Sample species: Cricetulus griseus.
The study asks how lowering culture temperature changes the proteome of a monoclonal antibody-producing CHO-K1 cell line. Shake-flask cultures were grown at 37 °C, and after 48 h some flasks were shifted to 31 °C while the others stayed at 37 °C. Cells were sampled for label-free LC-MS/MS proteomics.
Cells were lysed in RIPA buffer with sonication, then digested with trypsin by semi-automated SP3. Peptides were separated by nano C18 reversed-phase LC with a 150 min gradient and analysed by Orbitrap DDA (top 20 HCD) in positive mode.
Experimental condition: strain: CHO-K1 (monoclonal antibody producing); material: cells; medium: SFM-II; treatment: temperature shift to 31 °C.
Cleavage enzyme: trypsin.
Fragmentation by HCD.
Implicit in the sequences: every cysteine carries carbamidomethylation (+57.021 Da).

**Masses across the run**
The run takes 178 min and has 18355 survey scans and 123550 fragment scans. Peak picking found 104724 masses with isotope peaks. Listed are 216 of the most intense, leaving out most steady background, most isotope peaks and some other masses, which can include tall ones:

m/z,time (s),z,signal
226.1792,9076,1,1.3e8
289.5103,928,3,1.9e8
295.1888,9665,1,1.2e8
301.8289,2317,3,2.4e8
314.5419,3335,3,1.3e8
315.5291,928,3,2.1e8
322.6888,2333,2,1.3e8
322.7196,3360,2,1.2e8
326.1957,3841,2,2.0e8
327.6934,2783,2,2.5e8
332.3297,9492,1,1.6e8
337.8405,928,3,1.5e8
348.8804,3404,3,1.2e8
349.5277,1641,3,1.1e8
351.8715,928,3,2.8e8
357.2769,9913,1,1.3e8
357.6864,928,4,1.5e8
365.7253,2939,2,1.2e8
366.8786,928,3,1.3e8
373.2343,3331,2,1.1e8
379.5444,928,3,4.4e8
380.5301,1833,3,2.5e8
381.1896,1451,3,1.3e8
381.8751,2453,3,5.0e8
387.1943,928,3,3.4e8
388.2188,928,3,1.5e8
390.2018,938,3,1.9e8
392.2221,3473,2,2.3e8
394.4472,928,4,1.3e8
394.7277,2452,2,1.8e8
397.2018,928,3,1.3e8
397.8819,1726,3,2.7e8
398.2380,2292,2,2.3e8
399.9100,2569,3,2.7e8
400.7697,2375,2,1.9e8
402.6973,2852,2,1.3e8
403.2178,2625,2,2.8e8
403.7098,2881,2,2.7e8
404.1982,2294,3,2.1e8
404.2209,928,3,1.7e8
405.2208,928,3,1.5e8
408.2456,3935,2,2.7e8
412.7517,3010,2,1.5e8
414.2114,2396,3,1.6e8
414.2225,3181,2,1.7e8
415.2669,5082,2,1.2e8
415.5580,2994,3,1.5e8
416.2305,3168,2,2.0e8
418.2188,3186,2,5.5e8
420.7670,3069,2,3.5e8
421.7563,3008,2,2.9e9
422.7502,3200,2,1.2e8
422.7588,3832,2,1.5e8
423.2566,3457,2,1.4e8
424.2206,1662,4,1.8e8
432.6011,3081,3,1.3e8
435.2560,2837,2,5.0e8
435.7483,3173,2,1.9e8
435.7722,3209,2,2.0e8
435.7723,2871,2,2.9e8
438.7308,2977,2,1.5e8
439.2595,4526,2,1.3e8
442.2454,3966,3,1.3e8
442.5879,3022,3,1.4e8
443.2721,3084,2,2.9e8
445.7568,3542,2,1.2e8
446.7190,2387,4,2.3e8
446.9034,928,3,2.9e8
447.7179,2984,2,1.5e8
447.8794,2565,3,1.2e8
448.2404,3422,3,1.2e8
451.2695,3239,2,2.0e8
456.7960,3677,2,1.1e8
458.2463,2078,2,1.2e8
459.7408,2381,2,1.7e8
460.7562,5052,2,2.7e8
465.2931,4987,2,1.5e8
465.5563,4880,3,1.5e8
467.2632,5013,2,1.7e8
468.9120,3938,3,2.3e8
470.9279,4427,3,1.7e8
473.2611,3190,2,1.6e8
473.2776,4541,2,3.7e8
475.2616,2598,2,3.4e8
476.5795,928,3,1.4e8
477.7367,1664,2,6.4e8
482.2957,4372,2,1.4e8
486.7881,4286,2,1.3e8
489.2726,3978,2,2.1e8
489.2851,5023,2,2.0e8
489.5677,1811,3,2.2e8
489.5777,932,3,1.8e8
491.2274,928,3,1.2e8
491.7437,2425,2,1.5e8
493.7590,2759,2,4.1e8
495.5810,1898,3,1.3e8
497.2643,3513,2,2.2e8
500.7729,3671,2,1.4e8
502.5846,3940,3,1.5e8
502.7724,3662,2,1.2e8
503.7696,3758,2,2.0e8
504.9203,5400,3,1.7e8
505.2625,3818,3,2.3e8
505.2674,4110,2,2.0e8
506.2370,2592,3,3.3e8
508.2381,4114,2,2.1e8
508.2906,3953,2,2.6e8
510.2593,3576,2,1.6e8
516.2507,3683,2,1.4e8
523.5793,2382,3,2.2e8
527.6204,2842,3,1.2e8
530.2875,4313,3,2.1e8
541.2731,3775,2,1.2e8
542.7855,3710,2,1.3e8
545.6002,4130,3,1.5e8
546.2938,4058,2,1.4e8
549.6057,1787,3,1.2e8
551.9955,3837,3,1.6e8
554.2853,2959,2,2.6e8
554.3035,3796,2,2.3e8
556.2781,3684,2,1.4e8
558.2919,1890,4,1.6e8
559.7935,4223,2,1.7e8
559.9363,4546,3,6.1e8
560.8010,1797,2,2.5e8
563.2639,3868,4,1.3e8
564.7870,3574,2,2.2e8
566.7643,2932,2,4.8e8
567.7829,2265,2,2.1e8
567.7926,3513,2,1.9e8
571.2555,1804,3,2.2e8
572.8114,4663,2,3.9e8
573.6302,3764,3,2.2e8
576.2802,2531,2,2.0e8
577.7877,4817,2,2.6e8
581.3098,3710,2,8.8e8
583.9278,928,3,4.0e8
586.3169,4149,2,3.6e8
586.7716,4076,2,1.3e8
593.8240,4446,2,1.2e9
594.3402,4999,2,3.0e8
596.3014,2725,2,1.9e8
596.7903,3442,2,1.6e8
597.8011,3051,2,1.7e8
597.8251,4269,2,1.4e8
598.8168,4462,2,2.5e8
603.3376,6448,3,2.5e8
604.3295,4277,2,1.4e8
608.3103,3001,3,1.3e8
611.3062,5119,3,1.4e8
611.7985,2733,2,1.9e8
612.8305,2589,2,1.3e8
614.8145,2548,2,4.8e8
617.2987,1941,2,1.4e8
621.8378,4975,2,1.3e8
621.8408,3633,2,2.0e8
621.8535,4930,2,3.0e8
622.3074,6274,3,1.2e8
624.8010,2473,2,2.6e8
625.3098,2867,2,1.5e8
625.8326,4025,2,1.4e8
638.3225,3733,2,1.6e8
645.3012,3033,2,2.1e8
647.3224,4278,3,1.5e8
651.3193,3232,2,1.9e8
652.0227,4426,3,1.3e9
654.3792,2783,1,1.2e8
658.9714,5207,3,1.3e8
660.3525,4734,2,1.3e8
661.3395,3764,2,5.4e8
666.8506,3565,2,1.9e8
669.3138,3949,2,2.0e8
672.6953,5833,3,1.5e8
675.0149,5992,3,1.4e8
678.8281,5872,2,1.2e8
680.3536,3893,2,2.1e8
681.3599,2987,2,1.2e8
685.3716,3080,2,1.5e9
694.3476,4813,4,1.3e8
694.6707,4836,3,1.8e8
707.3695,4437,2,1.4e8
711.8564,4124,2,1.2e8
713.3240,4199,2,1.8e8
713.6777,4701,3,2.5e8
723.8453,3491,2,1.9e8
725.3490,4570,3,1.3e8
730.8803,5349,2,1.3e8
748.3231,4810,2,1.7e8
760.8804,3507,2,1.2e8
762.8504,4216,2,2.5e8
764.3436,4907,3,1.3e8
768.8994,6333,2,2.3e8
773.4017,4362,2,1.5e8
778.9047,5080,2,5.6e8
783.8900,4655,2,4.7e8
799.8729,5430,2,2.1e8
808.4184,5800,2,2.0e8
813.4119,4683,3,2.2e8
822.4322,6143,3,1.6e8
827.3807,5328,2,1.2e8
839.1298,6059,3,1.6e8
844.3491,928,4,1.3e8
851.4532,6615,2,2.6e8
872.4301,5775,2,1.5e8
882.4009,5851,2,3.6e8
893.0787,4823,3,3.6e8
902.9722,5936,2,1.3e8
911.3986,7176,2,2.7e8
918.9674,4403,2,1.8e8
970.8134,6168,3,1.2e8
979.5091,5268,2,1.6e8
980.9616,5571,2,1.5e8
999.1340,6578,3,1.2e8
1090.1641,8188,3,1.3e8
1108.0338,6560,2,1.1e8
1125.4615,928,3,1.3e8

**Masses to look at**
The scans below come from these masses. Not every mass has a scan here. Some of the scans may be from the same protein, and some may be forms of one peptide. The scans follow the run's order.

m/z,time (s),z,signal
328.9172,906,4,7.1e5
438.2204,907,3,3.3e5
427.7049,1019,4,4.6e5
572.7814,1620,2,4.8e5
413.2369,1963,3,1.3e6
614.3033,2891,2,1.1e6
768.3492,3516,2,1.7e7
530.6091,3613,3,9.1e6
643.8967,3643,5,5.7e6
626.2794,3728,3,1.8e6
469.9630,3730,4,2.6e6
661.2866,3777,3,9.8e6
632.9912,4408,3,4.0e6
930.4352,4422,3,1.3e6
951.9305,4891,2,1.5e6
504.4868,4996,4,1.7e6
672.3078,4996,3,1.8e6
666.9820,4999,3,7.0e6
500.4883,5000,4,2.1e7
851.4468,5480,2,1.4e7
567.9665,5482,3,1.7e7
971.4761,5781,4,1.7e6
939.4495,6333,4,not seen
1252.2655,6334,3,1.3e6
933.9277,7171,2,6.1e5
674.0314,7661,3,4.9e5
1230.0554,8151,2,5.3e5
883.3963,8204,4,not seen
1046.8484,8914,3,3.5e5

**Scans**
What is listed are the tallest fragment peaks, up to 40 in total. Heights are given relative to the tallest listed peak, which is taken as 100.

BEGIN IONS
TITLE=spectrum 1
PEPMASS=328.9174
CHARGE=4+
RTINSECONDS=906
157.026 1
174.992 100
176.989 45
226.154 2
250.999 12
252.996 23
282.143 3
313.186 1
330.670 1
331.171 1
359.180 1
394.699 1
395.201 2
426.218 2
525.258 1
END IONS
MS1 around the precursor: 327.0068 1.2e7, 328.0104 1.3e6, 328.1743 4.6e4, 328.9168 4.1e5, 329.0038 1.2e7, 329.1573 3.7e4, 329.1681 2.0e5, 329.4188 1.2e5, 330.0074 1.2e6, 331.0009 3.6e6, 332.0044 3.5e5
Likeliest peptide: KPSPDAGPHGHGR
How sure: 90%
Source protein: Reticulocalbin-3 (A0A8C2LGE9)
Assignments: 226.154 b2; 282.143 y5²⁺; 313.186 b3; 330.670 y6²⁺; 359.180 y7²⁺; 394.699 y8²⁺; 426.218 y4

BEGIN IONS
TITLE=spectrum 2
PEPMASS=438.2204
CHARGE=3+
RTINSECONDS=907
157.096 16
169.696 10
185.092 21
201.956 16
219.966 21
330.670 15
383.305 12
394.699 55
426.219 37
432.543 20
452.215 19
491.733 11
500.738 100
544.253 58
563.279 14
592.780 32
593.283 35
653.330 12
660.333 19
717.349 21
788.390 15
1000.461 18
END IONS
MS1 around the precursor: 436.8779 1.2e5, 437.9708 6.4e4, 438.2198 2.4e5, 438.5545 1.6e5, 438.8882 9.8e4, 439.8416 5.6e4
The same neutral mass as scan 1, at another charge and at about the same time. The peaks in common include that scan's y4, y6²⁺ and y8²⁺.
Likeliest peptide: KPSPDAGPHGHGR
How sure: 99%
Source protein: Reticulocalbin-3 (A0A8C2LGE9)
Assignments: 157.096 b3²⁺; 185.092 int. PS; 330.670 y6²⁺; 394.699 y8²⁺; 426.219 y4; 432.543 p-NH3³⁺; 452.215 y9²⁺; 491.733 y10-H2O²⁺; 500.738 y10²⁺; 544.253 y11²⁺; 563.279 y5; 592.780 y12²⁺; 593.283 y12²⁺ isotope; 653.330 b7; 660.333 y6; 717.349 y7; 788.390 y8; 1000.461 y10

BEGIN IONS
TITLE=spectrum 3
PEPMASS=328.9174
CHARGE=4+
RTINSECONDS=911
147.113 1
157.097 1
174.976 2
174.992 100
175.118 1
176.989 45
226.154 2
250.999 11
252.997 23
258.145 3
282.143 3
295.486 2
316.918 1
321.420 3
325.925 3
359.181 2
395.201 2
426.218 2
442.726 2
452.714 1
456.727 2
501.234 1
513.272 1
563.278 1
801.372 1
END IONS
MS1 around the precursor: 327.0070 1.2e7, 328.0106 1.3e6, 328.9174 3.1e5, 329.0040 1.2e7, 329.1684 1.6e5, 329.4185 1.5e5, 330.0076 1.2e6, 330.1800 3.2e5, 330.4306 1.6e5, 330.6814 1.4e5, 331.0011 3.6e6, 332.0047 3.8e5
The same precursor as scan 1 and at about the same time. The peaks in common include scan 1's b2, y4, y5²⁺ and y7²⁺.
Likeliest peptide: KPSPDAGPHGHGR
How sure: 90%
Source protein: Reticulocalbin-3 (A0A8C2LGE9)
Assignments: 157.097 b3²⁺; 175.118 y1; 226.154 b2; 282.143 y5²⁺; 359.181 y7²⁺; 426.218 y4; 563.278 y5

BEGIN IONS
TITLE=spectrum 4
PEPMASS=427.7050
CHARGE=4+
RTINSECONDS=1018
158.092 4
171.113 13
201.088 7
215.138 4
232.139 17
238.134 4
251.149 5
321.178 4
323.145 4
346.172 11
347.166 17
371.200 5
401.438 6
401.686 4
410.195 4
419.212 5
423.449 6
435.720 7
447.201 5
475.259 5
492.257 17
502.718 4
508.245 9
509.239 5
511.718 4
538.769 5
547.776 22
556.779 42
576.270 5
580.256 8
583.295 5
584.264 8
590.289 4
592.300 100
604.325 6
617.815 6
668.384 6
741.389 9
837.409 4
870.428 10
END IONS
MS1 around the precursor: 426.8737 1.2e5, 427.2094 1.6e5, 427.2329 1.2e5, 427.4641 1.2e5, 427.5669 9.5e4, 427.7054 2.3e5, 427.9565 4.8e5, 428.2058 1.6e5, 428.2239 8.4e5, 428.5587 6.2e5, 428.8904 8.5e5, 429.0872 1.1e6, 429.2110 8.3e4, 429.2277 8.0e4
Likeliest peptide: ANHLLHESDTDKDGR
How sure: 99%
Source protein: Reticulocalbin-3 (A0A8C2LGE9)
Assignments: 158.092 a2; 232.139 y2; 238.134 y4²⁺; 323.145 b3; 346.172 y6²⁺; 347.166 y3; 423.449 p-NH3⁴⁺; 447.201 y8²⁺; 475.259 y4; 502.718 y9-H2O²⁺; 508.245 y13³⁺; 509.239 b9²⁺; 511.718 y9²⁺; 580.256 y10²⁺; 590.289 y5

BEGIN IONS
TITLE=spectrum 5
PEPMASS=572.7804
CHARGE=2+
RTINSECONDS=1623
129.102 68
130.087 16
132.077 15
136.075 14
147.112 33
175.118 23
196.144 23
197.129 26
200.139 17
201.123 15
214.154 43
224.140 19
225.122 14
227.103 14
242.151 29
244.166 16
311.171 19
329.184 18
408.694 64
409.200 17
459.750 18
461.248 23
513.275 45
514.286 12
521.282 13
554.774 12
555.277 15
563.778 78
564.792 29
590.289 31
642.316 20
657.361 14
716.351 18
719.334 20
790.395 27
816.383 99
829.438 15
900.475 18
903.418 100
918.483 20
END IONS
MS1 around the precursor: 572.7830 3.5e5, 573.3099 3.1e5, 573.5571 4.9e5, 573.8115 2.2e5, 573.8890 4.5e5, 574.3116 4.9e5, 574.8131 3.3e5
Likeliest peptide: QLSPEESQAR
How sure: 99%
Source protein: Reticulocalbin-3 (A0A8C2LGE9)
Assignments: 175.118 y1; 201.123 int. LS; 214.154 a2; 224.140 b2-H2O; 225.122 b2-NH3; 227.103 int. PE; 242.151 b2; 311.171 b3-H2O; 329.184 b3; 408.694 y7²⁺; 461.248 y4; 555.277 b5; 563.778 p-H2O²⁺; 590.289 y5; 719.334 y6; 816.383 y7; 903.418 y8

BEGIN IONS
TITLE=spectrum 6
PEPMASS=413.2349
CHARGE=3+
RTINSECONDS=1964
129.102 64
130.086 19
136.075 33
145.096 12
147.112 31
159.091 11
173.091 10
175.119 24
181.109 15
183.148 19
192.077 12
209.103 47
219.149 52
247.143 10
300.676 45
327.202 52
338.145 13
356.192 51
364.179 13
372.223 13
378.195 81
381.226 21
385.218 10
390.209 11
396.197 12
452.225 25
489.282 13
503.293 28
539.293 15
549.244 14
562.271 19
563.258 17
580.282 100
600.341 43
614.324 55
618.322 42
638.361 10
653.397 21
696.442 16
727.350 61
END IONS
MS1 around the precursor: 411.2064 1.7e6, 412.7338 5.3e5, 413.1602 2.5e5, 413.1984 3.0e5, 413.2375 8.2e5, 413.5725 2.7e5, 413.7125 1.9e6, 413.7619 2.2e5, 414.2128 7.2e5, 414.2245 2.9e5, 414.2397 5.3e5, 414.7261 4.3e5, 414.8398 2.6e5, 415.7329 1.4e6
Likeliest peptide: KQQPGVPGSLAR
How sure: 90%
Source protein: Niban apoptosis regulator 1 (Niban1, G3H9S0)
Assignments: 175.119 y1; 300.676 y6²⁺; 385.218 b3; 503.293 y5; 539.293 b5; 600.341 y6; 638.361 b6

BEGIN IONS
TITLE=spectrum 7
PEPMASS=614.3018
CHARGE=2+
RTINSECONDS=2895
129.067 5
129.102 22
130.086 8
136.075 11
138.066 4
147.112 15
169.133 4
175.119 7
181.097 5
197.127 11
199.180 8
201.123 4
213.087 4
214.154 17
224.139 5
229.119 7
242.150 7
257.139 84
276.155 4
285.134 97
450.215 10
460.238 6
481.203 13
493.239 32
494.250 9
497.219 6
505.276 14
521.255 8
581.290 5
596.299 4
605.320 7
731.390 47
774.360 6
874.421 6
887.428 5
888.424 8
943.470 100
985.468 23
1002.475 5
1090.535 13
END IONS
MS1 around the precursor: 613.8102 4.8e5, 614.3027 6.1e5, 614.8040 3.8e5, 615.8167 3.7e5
Likeliest peptide: HFPDPIASSEK
How sure: 99%
Source protein: Niban apoptosis regulator 1 (Niban1, G3H9S0)
Assignments: 129.102 y1-H2O; 130.086 y1-NH3; 147.112 y1; 213.087 int. PD; 257.139 a2; 276.155 y2; 285.134 b2; 450.215 y4; 521.255 y5; 581.290 int. PDPIAS; 731.390 y7; 943.470 y9; 1090.535 y10

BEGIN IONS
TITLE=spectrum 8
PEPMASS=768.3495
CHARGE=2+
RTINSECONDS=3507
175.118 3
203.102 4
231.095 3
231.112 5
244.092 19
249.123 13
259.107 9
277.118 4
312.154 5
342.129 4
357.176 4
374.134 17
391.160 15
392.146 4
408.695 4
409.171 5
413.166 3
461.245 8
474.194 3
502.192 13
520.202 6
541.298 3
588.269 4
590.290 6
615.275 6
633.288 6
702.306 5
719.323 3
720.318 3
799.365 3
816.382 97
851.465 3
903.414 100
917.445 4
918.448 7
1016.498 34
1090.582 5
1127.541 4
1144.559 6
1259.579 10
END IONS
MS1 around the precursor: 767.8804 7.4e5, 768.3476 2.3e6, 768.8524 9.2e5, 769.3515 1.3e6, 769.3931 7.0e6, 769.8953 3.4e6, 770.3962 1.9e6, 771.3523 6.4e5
Compared with scan 5, this peptide measures about 391.14 Da heavier. Shared peaks include that scan's y1, y4, y5, y6, y7, y7²⁺ and y8. Shifted by that mass: that scan's b2 to 633.288 (b5 here), b3 to 720.318 (b6 here).
Likeliest peptide: EFDQLSPEESQAR
How sure: 99%
Source protein: Reticulocalbin-3 (A0A8C2LGE9)
Assignments: 175.118 y1; 244.092 int. DQ; 249.123 a2; 259.107 b2-H2O; 277.118 b2; 357.176 int. DQL; 374.134 b3-H2O; 391.160 int. FDQ; 392.146 b3; 408.695 y7²⁺; 461.245 y4; 502.192 b4-H2O; 520.202 b4; 590.290 y5; 615.275 b5-H2O; 633.288 b5; 702.306 b6-H2O; 719.323 y6; 720.318 b6; 799.365 b7-H2O; 816.382 y7; 903.414 y8; 1016.498 y9; 1144.559 y10; 1259.579 y11

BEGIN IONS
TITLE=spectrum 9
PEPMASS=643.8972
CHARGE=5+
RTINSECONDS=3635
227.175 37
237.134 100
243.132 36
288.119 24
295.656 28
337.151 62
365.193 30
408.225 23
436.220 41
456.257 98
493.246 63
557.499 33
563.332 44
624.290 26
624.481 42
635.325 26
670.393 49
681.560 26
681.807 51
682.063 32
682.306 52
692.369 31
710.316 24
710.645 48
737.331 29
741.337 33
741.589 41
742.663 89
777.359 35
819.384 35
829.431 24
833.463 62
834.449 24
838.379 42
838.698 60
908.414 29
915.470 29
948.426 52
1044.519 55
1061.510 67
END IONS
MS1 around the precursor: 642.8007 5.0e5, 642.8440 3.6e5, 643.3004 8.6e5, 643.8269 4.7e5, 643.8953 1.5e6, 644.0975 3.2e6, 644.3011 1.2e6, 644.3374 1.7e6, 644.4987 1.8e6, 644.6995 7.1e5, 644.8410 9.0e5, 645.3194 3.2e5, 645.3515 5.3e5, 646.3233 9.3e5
Likeliest peptide: VHQGAPLSEAPHDDAHGNFQYDHEAFLGR
How sure: 90%
Source protein: Reticulocalbin-3 (A0A8C2LGE9)
Assignments: 237.134 b2; 288.119 int. SEA; 295.656 b6²⁺; 365.193 b3; 563.332 y5; 692.369 y6; 710.316 y18³⁺; 710.645 y18³⁺ isotope; 742.663 y19³⁺; 777.359 y13²⁺; 829.431 y7; 908.414 y24³⁺

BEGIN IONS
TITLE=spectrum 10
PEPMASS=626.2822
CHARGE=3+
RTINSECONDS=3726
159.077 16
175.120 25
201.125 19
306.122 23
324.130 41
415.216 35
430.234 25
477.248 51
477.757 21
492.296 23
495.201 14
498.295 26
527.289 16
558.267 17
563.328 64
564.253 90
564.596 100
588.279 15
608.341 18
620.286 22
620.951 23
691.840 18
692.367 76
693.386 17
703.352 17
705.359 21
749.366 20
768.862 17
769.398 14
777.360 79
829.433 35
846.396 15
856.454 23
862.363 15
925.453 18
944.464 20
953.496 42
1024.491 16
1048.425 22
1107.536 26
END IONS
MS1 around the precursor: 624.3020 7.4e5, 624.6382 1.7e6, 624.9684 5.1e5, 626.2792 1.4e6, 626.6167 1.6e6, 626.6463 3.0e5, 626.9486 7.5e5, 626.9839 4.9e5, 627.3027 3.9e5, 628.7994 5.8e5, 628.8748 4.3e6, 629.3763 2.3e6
Against scan 9, this peptide measures about 1338.62 Da lighter. Recurring here: that scan's y5, y6, y7 and y13²⁺.
Likeliest peptide: DAHGNFQYDHEAFLGR
How sure: 99%
Source protein: Reticulocalbin-3 (A0A8C2LGE9)
Assignments: 159.077 a2; 175.120 y1; 306.122 b3-H2O; 324.130 b3; 415.216 y7²⁺; 492.296 y4; 495.201 b5; 563.328 y5; 620.286 p-H2O³⁺; 691.840 y11²⁺; 692.367 y6; 768.862 y13-NH3²⁺; 777.360 y13²⁺; 829.433 y7; 944.464 y8; 1048.425 b9; 1107.536 y9

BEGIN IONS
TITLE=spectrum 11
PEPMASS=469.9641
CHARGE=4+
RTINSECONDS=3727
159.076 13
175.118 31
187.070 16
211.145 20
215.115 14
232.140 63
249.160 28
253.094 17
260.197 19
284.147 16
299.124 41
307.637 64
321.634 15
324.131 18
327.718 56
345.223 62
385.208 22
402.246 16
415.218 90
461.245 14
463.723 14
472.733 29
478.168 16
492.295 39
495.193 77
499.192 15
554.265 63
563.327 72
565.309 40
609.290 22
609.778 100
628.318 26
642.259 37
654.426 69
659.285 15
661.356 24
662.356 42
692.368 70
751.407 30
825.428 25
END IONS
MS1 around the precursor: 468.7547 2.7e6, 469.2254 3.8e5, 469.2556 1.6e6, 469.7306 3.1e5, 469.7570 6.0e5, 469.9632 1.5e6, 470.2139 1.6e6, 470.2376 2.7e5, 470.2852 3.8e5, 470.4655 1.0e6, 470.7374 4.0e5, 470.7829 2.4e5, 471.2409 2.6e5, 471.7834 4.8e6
Same neutral mass as scan 10, in a different charge state and at about the same time. The peaks in common include that scan's b3, b5, y1, y4, y5, y6 and y7²⁺.
Likeliest peptide: DAHGNFQYDHEAFLGR
How sure: 99%
Source protein: Reticulocalbin-3 (A0A8C2LGE9)
Assignments: 159.076 a2; 175.118 y1; 187.070 b2; 215.115 y2-NH3; 232.140 y2; 253.094 int. DH; 321.634 b6²⁺; 324.131 b3; 345.223 y3; 415.218 y7²⁺; 463.723 y8-H2O²⁺; 472.733 y8²⁺; 478.168 b5-NH3; 492.295 y4; 495.193 b5; 554.265 y9²⁺; 563.327 y5; 609.290 y10-H2O²⁺; 609.778 y10-NH3²⁺; 642.259 b6; 692.368 y6

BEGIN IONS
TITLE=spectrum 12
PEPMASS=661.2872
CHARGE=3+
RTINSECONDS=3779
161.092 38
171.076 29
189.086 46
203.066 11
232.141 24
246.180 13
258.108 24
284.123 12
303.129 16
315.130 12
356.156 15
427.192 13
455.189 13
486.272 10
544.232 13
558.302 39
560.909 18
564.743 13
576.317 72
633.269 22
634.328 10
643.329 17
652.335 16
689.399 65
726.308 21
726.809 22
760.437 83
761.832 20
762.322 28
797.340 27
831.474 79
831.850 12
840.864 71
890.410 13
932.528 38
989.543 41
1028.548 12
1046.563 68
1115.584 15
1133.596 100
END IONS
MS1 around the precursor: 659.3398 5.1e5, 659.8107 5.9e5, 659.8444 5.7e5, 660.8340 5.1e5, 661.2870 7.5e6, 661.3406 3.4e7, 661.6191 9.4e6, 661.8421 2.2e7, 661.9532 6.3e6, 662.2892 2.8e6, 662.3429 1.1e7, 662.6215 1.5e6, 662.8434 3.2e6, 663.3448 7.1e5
Likeliest peptide: DSVSAAWHTYDMDRDGR
How sure: 99%
Source protein: Reticulocalbin-3 (A0A8C2LGE9)
Assignments: 203.066 b2; 232.141 y2; 284.123 b3-H2O; 560.909 y14³⁺; 564.743 y9²⁺; 633.269 y10²⁺; 726.308 y11²⁺; 726.809 y11²⁺ isotope; 761.832 y12²⁺; 797.340 y13²⁺; 831.850 y14-H2O²⁺; 840.864 y14²⁺; 890.410 y15²⁺

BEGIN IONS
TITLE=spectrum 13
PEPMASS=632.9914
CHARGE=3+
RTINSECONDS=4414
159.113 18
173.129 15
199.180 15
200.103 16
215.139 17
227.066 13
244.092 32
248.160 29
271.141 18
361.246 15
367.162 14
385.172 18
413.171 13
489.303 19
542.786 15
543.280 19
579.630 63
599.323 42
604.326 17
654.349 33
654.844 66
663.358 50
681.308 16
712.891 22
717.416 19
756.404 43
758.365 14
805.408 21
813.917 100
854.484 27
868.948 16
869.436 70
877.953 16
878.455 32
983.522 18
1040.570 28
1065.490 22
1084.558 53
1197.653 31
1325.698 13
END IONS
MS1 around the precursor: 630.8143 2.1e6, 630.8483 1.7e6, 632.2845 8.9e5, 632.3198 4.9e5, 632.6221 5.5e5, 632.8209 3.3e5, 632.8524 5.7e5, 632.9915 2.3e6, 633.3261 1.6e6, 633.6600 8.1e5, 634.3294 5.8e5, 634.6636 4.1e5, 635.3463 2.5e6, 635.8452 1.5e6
Likeliest peptide: AAQDSVQLTEHLDQLTK
How sure: 99%
Source protein: Niban apoptosis regulator 1 (Niban1, G3H9S0)
Assignments: 200.103 int. AQ; 215.139 int. LT; 244.092 int. QD; 248.160 y2; 271.141 b3; 361.246 y3; 489.303 y4; 542.786 y9²⁺; 599.323 y10²⁺; 604.326 y5; 654.349 y11-H2O²⁺; 654.844 y11-NH3²⁺; 663.358 y11²⁺; 712.891 y12²⁺; 717.416 y6; 756.404 y13²⁺; 805.408 y14-NH3²⁺; 813.917 y14²⁺; 854.484 y7; 868.948 y15-H2O²⁺; 869.436 y15-NH3²⁺; 877.953 y15²⁺; 878.455 y15²⁺ isotope; 983.522 y8; 1084.558 y9; 1197.653 y10; 1325.698 y11

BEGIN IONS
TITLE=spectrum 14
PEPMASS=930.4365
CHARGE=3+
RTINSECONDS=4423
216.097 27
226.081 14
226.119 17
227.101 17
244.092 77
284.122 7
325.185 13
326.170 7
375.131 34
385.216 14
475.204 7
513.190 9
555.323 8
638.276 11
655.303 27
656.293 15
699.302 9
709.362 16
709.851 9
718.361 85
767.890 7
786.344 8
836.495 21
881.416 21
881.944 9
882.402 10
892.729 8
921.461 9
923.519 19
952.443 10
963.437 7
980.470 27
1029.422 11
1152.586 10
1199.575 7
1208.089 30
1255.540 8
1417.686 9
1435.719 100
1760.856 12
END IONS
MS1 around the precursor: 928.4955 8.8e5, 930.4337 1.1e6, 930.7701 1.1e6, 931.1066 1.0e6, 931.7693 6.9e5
Likeliest peptide: NEMPQVSENPEVPGENDSPALAVHTK
How sure: 90%
Source protein: Niban apoptosis regulator 1 (Niban1, G3H9S0)
Assignments: 216.097 a2; 226.081 b2-H2O; 226.119 int. PQ; 227.101 int. PE; 244.092 b2; 284.122 int. PGE; 325.185 int. PQV; 326.170 int. PEV; 375.131 b3; 385.216 y3; 513.190 int. PGEND; 555.323 y5; 655.303 int. PQVSEN; 699.302 b6; 709.362 y14-H2O²⁺; 709.851 y14-NH3²⁺; 718.361 y14²⁺; 767.890 y15²⁺; 786.344 b7; 836.495 y8; 923.519 y9; 1029.422 b9; 1152.586 y11; 1199.575 y23-NH3²⁺; 1208.089 y23²⁺; 1255.540 b11; 1417.686 y14-H2O; 1435.719 y14; 1760.856 y17

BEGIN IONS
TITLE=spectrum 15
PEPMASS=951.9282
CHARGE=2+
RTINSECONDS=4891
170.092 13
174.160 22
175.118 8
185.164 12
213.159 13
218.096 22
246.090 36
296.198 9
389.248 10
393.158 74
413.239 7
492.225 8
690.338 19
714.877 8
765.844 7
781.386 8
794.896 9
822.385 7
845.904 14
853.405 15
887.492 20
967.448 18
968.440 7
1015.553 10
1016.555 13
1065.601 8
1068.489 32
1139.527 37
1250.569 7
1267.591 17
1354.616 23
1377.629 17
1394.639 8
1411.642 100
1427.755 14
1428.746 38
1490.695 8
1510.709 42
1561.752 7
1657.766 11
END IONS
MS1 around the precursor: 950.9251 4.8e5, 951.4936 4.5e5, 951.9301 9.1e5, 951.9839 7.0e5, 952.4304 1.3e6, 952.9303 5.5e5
Likeliest peptide: NMFVGSQATNYGEDLTR
How sure: 99%
Source protein: Reticulocalbin-3 (A0A8C2LGE9)
Assignments: 175.118 y1; 218.096 a2; 246.090 b2; 389.248 y3; 393.158 b3; 492.225 b4; 690.338 y6; 853.405 y7; 967.448 y8; 1068.489 y9; 1139.527 y10; 1250.569 y11-NH3; 1267.591 y11; 1354.616 y12; 1411.642 y13; 1510.709 y14; 1657.766 y15

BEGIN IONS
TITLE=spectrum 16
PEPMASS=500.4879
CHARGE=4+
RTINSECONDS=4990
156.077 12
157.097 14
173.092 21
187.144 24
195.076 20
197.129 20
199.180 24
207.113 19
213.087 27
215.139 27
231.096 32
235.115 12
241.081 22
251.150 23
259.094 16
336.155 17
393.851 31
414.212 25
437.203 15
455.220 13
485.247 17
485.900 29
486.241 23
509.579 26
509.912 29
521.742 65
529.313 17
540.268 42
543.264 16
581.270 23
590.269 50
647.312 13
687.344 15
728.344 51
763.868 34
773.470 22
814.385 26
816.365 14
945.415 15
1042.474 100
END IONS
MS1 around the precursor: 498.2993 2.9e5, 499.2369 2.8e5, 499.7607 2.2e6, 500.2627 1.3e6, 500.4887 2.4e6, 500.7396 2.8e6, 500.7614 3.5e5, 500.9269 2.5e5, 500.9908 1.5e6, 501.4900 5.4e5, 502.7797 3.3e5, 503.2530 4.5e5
Likeliest peptide: EELTAYLHPEEFPHMR
How sure: 99%
Source protein: Reticulocalbin-3 (A0A8C2LGE9)
Assignments: 173.092 int. TA; 187.144 int. LT-CO; 197.129 int. LT-H2O; 215.139 int. LT; 231.096 a2; 241.081 b2-H2O; 251.150 int. LH; 259.094 b2; 336.155 int. TAY; 393.851 y9³⁺; 414.212 int. YLH; 455.220 b4-H2O; 485.247 int. AYLH; 485.900 y11³⁺; 509.579 y12³⁺; 509.912 y12³⁺ isotope; 521.742 y8²⁺; 540.268 y4; 543.264 y13³⁺; 581.270 y9-H2O²⁺; 590.269 y9²⁺; 687.344 y5; 728.344 y11²⁺; 763.868 y12²⁺; 814.385 y13²⁺; 945.415 y7; 1042.474 y8

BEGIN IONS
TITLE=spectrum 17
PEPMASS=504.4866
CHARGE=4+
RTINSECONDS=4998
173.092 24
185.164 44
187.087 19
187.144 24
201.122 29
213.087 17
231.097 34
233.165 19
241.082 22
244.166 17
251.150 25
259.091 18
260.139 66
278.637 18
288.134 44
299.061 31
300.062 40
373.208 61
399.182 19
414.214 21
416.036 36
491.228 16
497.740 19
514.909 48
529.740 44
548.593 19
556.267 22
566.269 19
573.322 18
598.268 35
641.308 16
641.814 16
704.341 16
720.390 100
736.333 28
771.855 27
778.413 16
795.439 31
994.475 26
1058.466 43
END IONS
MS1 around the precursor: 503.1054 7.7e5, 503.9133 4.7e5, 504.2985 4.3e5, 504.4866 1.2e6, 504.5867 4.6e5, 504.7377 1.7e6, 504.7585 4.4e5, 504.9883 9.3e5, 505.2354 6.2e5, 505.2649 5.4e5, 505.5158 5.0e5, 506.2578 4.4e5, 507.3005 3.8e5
Compared with scan 16, the neutral mass is about 15.99 Da heavier. Recurring here: that scan's b2. Moved by the same mass, divided by the ion's charge: scan 16's y4 to 556.267, y8 to 1058.466, y8²⁺ to 529.740, y9²⁺ to 598.268, y9³⁺ to 399.182.
Likeliest peptide: EELTAYLHPEEFPHM[Oxidation]R
How sure: 90%
Source protein: Reticulocalbin-3 (A0A8C2LGE9)
Assignments: 231.097 a2; 241.082 b2-H2O; 259.091 b2; 278.637 y4²⁺; 399.182 y9³⁺; 414.214 int. YLH; 491.228 y11³⁺; 497.740 y8-CH4SO²⁺; 514.909 y12³⁺; 529.740 y8²⁺; 548.593 y13³⁺; 556.267 y4; 566.269 y9-CH4SO²⁺; 598.268 y9²⁺; 704.341 y11-CH4SO²⁺; 736.333 y11²⁺; 771.855 y12²⁺; 994.475 y8-CH4SO; 1058.466 y8

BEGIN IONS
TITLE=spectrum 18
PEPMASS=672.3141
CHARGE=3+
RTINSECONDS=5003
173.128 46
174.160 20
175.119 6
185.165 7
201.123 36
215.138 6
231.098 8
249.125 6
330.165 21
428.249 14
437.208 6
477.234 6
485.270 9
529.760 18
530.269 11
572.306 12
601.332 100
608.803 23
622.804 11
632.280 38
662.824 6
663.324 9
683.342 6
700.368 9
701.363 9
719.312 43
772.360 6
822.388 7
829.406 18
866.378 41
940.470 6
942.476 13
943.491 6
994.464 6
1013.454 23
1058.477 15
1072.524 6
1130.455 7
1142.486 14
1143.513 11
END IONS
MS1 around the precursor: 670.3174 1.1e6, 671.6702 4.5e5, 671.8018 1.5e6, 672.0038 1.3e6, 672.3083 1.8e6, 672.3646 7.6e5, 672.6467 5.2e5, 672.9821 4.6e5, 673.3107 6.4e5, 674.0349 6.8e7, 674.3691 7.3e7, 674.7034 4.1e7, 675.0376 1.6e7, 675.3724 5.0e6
Likeliest peptide: EELTAYLHPEEFPHM[Oxidation]R
How sure: 60%
Source protein: Reticulocalbin-3 (A0A8C2LGE9), if the peptide is right
Assignments: 175.119 y1; 231.098 a2; 822.388 y13²⁺; 1058.477 y8

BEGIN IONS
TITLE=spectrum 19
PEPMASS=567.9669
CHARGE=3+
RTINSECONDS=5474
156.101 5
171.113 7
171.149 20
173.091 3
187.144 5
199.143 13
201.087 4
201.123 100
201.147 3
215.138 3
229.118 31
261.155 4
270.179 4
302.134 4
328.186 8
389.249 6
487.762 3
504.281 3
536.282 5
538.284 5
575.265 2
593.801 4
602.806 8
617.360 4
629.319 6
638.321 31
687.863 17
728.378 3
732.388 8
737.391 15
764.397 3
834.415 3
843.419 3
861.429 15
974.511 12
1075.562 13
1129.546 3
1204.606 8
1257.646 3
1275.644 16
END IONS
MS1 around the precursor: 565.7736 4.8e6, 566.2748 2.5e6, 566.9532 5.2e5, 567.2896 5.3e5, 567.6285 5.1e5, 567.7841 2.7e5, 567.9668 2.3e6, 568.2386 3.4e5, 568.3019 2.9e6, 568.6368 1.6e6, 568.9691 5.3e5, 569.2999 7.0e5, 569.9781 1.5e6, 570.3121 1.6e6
Likeliest peptide: DIVVAETLEDLDKNK
How sure: 99%
Source protein: Reticulocalbin-3 (A0A8C2LGE9)
Assignments: 171.113 int. VA; 171.149 int. VV-CO; 173.091 int. AE-CO; 187.144 int. TL-CO; 199.143 int. VV; 201.087 int. AE; 201.123 a2; 215.138 int. TL; 229.118 b2; 261.155 y2; 270.179 int. VVA; 302.134 int. AET; 328.186 b3; 389.249 y3; 487.762 y8²⁺; 504.281 y4; 538.284 y9²⁺; 593.801 y10-H2O²⁺; 602.806 y10²⁺; 617.360 y5; 629.319 y11-H2O²⁺; 638.321 y11²⁺; 687.863 y12²⁺; 728.378 b7; 732.388 y6; 737.391 y13²⁺; 843.419 y7-H2O; 861.429 y7; 974.511 y8; 1075.562 y9; 1204.606 y10; 1275.644 y11

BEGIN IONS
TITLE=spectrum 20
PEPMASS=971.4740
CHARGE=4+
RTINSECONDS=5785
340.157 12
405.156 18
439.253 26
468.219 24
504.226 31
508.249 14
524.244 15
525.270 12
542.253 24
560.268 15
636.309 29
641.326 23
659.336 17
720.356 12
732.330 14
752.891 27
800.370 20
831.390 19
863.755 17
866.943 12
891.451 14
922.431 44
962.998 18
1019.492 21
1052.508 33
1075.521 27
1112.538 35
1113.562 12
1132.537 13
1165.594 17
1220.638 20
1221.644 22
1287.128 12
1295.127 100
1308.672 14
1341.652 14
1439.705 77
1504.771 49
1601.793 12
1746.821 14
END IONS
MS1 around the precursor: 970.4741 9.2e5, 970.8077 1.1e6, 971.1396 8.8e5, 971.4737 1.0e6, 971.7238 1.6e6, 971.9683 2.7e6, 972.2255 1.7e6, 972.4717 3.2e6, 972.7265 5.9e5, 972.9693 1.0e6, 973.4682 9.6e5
Likeliest peptide: SAAATSAVPAPNQQPEVFCNQIFINNEWHDAISKK
How sure: 90%
Source protein: aldehyde dehydrogenase (NAD(+)) (Aldh2, A0A3L7HPN8)
Assignments: 468.219 int. PNQQ; 508.249 int. PAPNQ; 542.253 b7-H2O; 560.268 b7; 636.309 int. PAPNQQ; 641.326 b8-H2O; 659.336 b8; 831.390 y20³⁺; 863.755 y21³⁺; 1019.492 y25³⁺; 1075.521 y27³⁺; 1113.562 y9; 1132.537 y18²⁺; 1295.127 y21²⁺; 1341.652 y11; 1601.793 y13

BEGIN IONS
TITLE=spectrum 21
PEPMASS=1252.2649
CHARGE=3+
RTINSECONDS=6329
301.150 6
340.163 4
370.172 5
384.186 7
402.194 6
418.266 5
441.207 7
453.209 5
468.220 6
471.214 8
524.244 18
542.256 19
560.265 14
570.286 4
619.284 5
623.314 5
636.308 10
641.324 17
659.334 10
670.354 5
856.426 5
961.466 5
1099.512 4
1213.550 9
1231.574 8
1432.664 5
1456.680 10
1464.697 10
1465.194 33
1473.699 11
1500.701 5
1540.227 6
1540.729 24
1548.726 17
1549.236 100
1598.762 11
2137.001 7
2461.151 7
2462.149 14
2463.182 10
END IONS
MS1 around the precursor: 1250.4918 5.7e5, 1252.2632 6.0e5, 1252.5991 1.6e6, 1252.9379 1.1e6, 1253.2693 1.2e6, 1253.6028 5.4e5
Relative to scan 20, the neutral mass is about 128.09 Da lighter. The peaks in common include scan 20's b7 and b8. Shifted by that mass: scan 20's y11 to 1213.550 (y10 here), y13 to 1473.699 (y12 here).
Likeliest peptide: SAAATSAVPAPNQQPEVFCNQIFINNEWHDAISK
How sure: 90%
Source protein: aldehyde dehydrogenase (NAD(+)) (Aldh2, A0A3L7HPN8)
Assignments: 301.150 b4; 340.163 int. PNQ; 384.186 b5-H2O; 402.194 b5; 418.266 y4; 468.220 int. PNQQ; 471.214 b6-H2O; 542.256 b7-H2O; 560.265 b7; 636.308 int. PAPNQQ; 641.324 b8-H2O; 659.334 b8; 670.354 y6; 856.426 y7; 1099.512 y9; 1213.550 y10; 1456.680 y12-NH3; 1464.697 y24²⁺; 1473.699 y12; 1540.227 y26-NH3²⁺; 1548.726 y26²⁺; 2461.151 y20; 2462.149 y20 isotope

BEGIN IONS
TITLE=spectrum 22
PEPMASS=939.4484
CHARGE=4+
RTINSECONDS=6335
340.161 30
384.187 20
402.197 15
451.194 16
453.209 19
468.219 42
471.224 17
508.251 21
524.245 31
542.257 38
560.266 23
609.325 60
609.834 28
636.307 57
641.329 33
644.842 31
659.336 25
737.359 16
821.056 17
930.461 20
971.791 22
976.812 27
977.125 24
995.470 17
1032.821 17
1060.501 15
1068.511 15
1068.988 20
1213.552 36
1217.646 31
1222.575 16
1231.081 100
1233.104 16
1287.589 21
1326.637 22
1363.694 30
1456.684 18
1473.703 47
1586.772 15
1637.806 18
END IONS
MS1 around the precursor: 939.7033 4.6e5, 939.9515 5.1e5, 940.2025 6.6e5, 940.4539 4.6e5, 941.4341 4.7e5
Same neutral mass as scan 21, at another charge and at about the same time. The peaks in common include that scan's b5, b7, b8, y10 and y12.
Likeliest peptide: SAAATSAVPAPNQQPEVFCNQIFINNEWHDAISK
How sure: 90%
Source protein: aldehyde dehydrogenase (NAD(+)) (Aldh2, A0A3L7HPN8)
Assignments: 340.161 int. PNQ; 384.187 b5-H2O; 402.197 b5; 468.219 int. PNQQ; 471.224 b6-H2O; 508.251 int. PAPNQ; 542.257 b7-H2O; 560.266 b7; 636.307 int. PAPNQQ; 641.329 b8-H2O; 659.336 b8; 737.359 y12²⁺; 821.056 y20³⁺; 1032.821 y26³⁺; 1068.511 y17²⁺; 1213.552 y10; 1222.575 y20-NH3²⁺; 1231.081 y20²⁺; 1326.637 y11; 1456.684 y12-NH3; 1473.703 y12; 1586.772 y13

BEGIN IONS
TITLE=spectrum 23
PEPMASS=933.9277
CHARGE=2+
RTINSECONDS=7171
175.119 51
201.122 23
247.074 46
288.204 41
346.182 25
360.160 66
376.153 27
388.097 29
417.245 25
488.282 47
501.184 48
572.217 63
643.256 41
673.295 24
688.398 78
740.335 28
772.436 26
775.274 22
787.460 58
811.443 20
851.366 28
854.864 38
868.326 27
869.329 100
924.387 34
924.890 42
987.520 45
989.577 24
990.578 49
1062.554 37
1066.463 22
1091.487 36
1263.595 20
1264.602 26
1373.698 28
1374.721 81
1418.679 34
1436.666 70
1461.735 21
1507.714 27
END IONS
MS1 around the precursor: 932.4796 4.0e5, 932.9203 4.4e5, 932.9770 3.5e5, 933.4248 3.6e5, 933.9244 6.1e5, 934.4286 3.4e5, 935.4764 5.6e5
Likeliest peptide: MDLAGDSDGW[Dioxidation]VSLAELR
How sure: 90%
Source protein: Reticulocalbin-3 (A0A8C2LGE9)
Assignments: 175.119 y1; 201.122 int. SL; 247.074 b2; 288.204 y2; 360.160 b3; 417.245 y3; 488.282 y4; 688.398 y6; 787.460 y7; 987.520 y8-H2O; 1062.554 y9; 1264.602 y11; 1436.666 y13; 1507.714 y14

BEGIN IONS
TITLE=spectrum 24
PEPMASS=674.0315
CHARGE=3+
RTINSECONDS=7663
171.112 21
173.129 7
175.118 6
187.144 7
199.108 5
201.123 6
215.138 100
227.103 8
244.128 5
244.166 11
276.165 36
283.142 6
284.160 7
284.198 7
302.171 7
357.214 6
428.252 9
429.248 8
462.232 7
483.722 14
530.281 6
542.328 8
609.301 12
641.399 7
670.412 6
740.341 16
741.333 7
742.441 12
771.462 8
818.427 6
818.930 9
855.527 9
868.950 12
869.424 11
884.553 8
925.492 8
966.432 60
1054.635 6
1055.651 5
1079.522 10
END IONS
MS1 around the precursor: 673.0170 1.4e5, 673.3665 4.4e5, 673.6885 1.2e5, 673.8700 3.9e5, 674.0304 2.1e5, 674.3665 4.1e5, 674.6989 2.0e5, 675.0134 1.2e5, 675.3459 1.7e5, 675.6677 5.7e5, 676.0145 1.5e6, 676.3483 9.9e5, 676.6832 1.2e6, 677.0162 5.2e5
Likeliest peptide: AVITSLLDKIPEMFADTR
How sure: 99%
Source protein: Protein transport protein Sec24C (Sec24c, G3GWP1)
Assignments: 171.112 b2; 173.129 int. SL-CO; 175.118 y1; 187.144 int. IT-CO; 199.108 int. PE-CO; 201.123 int. SL; 215.138 int. IT; 227.103 int. PE; 244.128 int. DK; 276.165 y2; 284.160 int. ITS-H2O; 284.198 b3; 302.171 int. ITS; 357.214 int. LDK; 462.232 y4; 483.722 y8²⁺; 609.301 y5; 740.341 y6; 818.427 y14²⁺; 818.930 y14²⁺ isotope; 868.950 y15²⁺; 925.492 y16²⁺; 966.432 y8; 1079.522 y9

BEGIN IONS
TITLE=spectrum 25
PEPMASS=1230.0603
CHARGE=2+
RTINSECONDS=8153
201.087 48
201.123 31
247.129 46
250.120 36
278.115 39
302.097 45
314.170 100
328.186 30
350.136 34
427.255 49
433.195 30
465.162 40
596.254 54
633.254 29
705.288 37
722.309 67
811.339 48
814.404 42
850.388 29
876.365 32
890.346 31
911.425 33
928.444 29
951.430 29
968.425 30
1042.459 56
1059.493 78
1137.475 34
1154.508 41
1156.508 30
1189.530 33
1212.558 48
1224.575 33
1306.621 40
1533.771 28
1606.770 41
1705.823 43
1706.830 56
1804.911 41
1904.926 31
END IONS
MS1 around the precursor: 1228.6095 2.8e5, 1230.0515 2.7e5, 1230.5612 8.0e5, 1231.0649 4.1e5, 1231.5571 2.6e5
Likeliest peptide: AEILSNWNMFVGSQATNYGEDL
How sure: 99%
Source protein: Reticulocalbin-3 (A0A8C2LGE9)
Assignments: 201.087 b2; 201.123 int. LS; 247.129 y2; 250.120 int. NY-CO; 278.115 int. NY; 302.097 int. GED; 314.170 b3; 350.136 int. YGE; 427.255 b4; 433.195 y4; 465.162 int. YGED; 596.254 y5; 811.339 y7; 814.404 b7; 911.425 b8-NH3; 928.444 b8; 1042.459 b9-NH3; 1059.493 b9; 1137.475 y11-NH3; 1154.508 y11; 1189.530 b10-NH3

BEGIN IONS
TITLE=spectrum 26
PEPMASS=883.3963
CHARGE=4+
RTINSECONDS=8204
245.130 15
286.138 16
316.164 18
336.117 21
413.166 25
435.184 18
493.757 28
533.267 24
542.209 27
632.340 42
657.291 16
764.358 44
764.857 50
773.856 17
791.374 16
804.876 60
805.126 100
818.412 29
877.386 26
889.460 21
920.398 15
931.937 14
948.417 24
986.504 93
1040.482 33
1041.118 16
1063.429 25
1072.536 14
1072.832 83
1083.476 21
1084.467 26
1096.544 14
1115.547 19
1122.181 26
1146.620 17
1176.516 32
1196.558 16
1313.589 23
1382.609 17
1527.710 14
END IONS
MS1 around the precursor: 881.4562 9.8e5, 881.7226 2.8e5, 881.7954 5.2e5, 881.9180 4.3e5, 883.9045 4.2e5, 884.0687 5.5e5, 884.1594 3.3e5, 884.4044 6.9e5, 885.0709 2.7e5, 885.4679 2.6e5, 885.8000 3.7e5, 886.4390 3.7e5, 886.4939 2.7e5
Likeliest peptide: DGYVQVEEYIADLYSEEPGEEEPAWVQTER
How sure: 90%
Source protein: Reticulocalbin-3 (A0A8C2LGE9)
Assignments: 336.117 b3; 413.166 int. EEPG; 435.184 b4; 493.757 y8²⁺; 533.267 y4; 542.209 int. PGEEE; 632.340 y5; 764.358 y13²⁺; 764.857 y13²⁺ isotope; 818.412 y6; 889.460 y7; 920.398 b8; 986.504 y8; 1083.476 b9; 1115.547 y9; 1196.558 b10; 1382.609 b12; 1527.710 y13

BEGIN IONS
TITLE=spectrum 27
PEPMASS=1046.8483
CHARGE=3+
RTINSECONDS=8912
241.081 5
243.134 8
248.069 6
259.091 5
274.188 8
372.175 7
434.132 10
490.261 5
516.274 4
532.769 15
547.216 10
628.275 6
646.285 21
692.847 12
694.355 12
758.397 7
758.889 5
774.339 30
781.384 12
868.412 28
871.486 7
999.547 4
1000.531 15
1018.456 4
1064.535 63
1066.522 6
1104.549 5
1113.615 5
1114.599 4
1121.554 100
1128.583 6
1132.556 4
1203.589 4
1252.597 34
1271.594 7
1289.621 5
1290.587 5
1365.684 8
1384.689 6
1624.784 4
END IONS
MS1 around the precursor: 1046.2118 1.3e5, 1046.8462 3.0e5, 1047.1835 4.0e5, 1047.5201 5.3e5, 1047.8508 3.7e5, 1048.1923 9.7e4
Likeliest peptide: SCGEIVQPFLASILEELMGPVSSGFSEVR
How sure: 99%
Source protein: Niban apoptosis regulator 1 (Niban1, G3H9S0)
Assignments: 241.081 int. EE-H2O; 243.134 int. EI; 248.069 b2; 259.091 int. EE; 274.188 y2; 372.175 int. LEE; 434.132 b4; 490.261 y4; 532.769 y10²⁺; 547.216 b5; 628.275 b6-H2O; 646.285 b6; 694.355 y6; 774.339 b7; 781.384 y7; 868.412 y8; 1018.456 b9; 1064.535 y10; 1121.554 y11; 1252.597 y12; 1271.594 b12-H2O; 1289.621 b12; 1365.684 y13; 1384.689 b13-H2O

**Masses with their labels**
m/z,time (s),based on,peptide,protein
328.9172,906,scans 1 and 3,KPSPDAGPHGHGR,Reticulocalbin-3 (A0A8C2LGE9)
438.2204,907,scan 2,KPSPDAGPHGHGR,Reticulocalbin-3 (A0A8C2LGE9)
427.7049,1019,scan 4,ANHLLHESDTDKDGR,Reticulocalbin-3 (A0A8C2LGE9)
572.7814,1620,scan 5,QLSPEESQAR,Reticulocalbin-3 (A0A8C2LGE9)
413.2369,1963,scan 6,KQQPGVPGSLAR,Niban1
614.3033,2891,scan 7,HFPDPIASSEK,Niban1
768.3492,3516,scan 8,EFDQLSPEESQAR,Reticulocalbin-3 (A0A8C2LGE9)
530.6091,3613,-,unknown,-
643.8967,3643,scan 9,VHQGAPLSEAPHDDAHGNFQYDHEAFLGR,Reticulocalbin-3 (A0A8C2LGE9)
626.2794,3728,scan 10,DAHGNFQYDHEAFLGR,Reticulocalbin-3 (A0A8C2LGE9)
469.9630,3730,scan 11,DAHGNFQYDHEAFLGR,Reticulocalbin-3 (A0A8C2LGE9)
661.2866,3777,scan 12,DSVSAAWHTYDMDRDGR,Reticulocalbin-3 (A0A8C2LGE9)
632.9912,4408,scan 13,AAQDSVQLTEHLDQLTK,Niban1
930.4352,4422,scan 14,NEMPQVSENPEVPGENDSPALAVHTK,Niban1
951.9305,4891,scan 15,NMFVGSQATNYGEDLTR,Reticulocalbin-3 (A0A8C2LGE9)
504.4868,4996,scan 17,EELTAYLHPEEFPHM[Oxidation]R,Reticulocalbin-3 (A0A8C2LGE9)
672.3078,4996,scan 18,EELTAYLHPEEFPHM[Oxidation]R (uncertain),"Reticulocalbin-3 (A0A8C2LGE9), if the peptide is right"
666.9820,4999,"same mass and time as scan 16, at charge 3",EELTAYLHPEEFPHMR,Reticulocalbin-3 (A0A8C2LGE9)
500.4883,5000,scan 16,EELTAYLHPEEFPHMR,Reticulocalbin-3 (A0A8C2LGE9)
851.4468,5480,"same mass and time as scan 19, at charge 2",DIVVAETLEDLDKNK,Reticulocalbin-3 (A0A8C2LGE9)
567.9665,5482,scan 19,DIVVAETLEDLDKNK,Reticulocalbin-3 (A0A8C2LGE9)
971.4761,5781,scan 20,SAAATSAVPAPNQQPEVFCNQIFINNEWHDAISKK,Aldh2
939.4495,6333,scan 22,SAAATSAVPAPNQQPEVFCNQIFINNEWHDAISK,Aldh2
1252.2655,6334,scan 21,SAAATSAVPAPNQQPEVFCNQIFINNEWHDAISK,Aldh2
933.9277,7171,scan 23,MDLAGDSDGW[Dioxidation]VSLAELR,Reticulocalbin-3 (A0A8C2LGE9)
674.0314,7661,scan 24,AVITSLLDKIPEMFADTR,Sec24c
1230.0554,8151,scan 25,AEILSNWNMFVGSQATNYGEDL,Reticulocalbin-3 (A0A8C2LGE9)
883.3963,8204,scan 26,DGYVQVEEYIADLYSEEPGEEEPAWVQTER,Reticulocalbin-3 (A0A8C2LGE9)
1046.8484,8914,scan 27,SCGEIVQPFLASILEELMGPVSSGFSEVR,Niban1

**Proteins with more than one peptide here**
- Scans 1, 2, 3, 4, 5, 8, 9, 10, 11, 12, 15, 16, 17, 19, 23, 25 and 26: 13 peptides of Reticulocalbin-3 (A0A8C2LGE9). These scans cover residues 21-62, 67-79, 87-103, 116-132, 186-246, 282-296 and 300-323 of its 328 residues. Scan 18 may belong here too.
- Scans 6, 7, 13, 14 and 27: 5 peptides of Niban apoptosis regulator 1 (Niban1, G3H9S0). These scans cover residues 139-149, 337-365, 381-397, 620-631 and 866-891 of its 930 residues.
- Scans 20, 21 and 22: 2 peptides of aldehyde dehydrogenase (NAD(+)) (Aldh2, A0A3L7HPN8). These scans cover residues 20-54 of its 519 residues.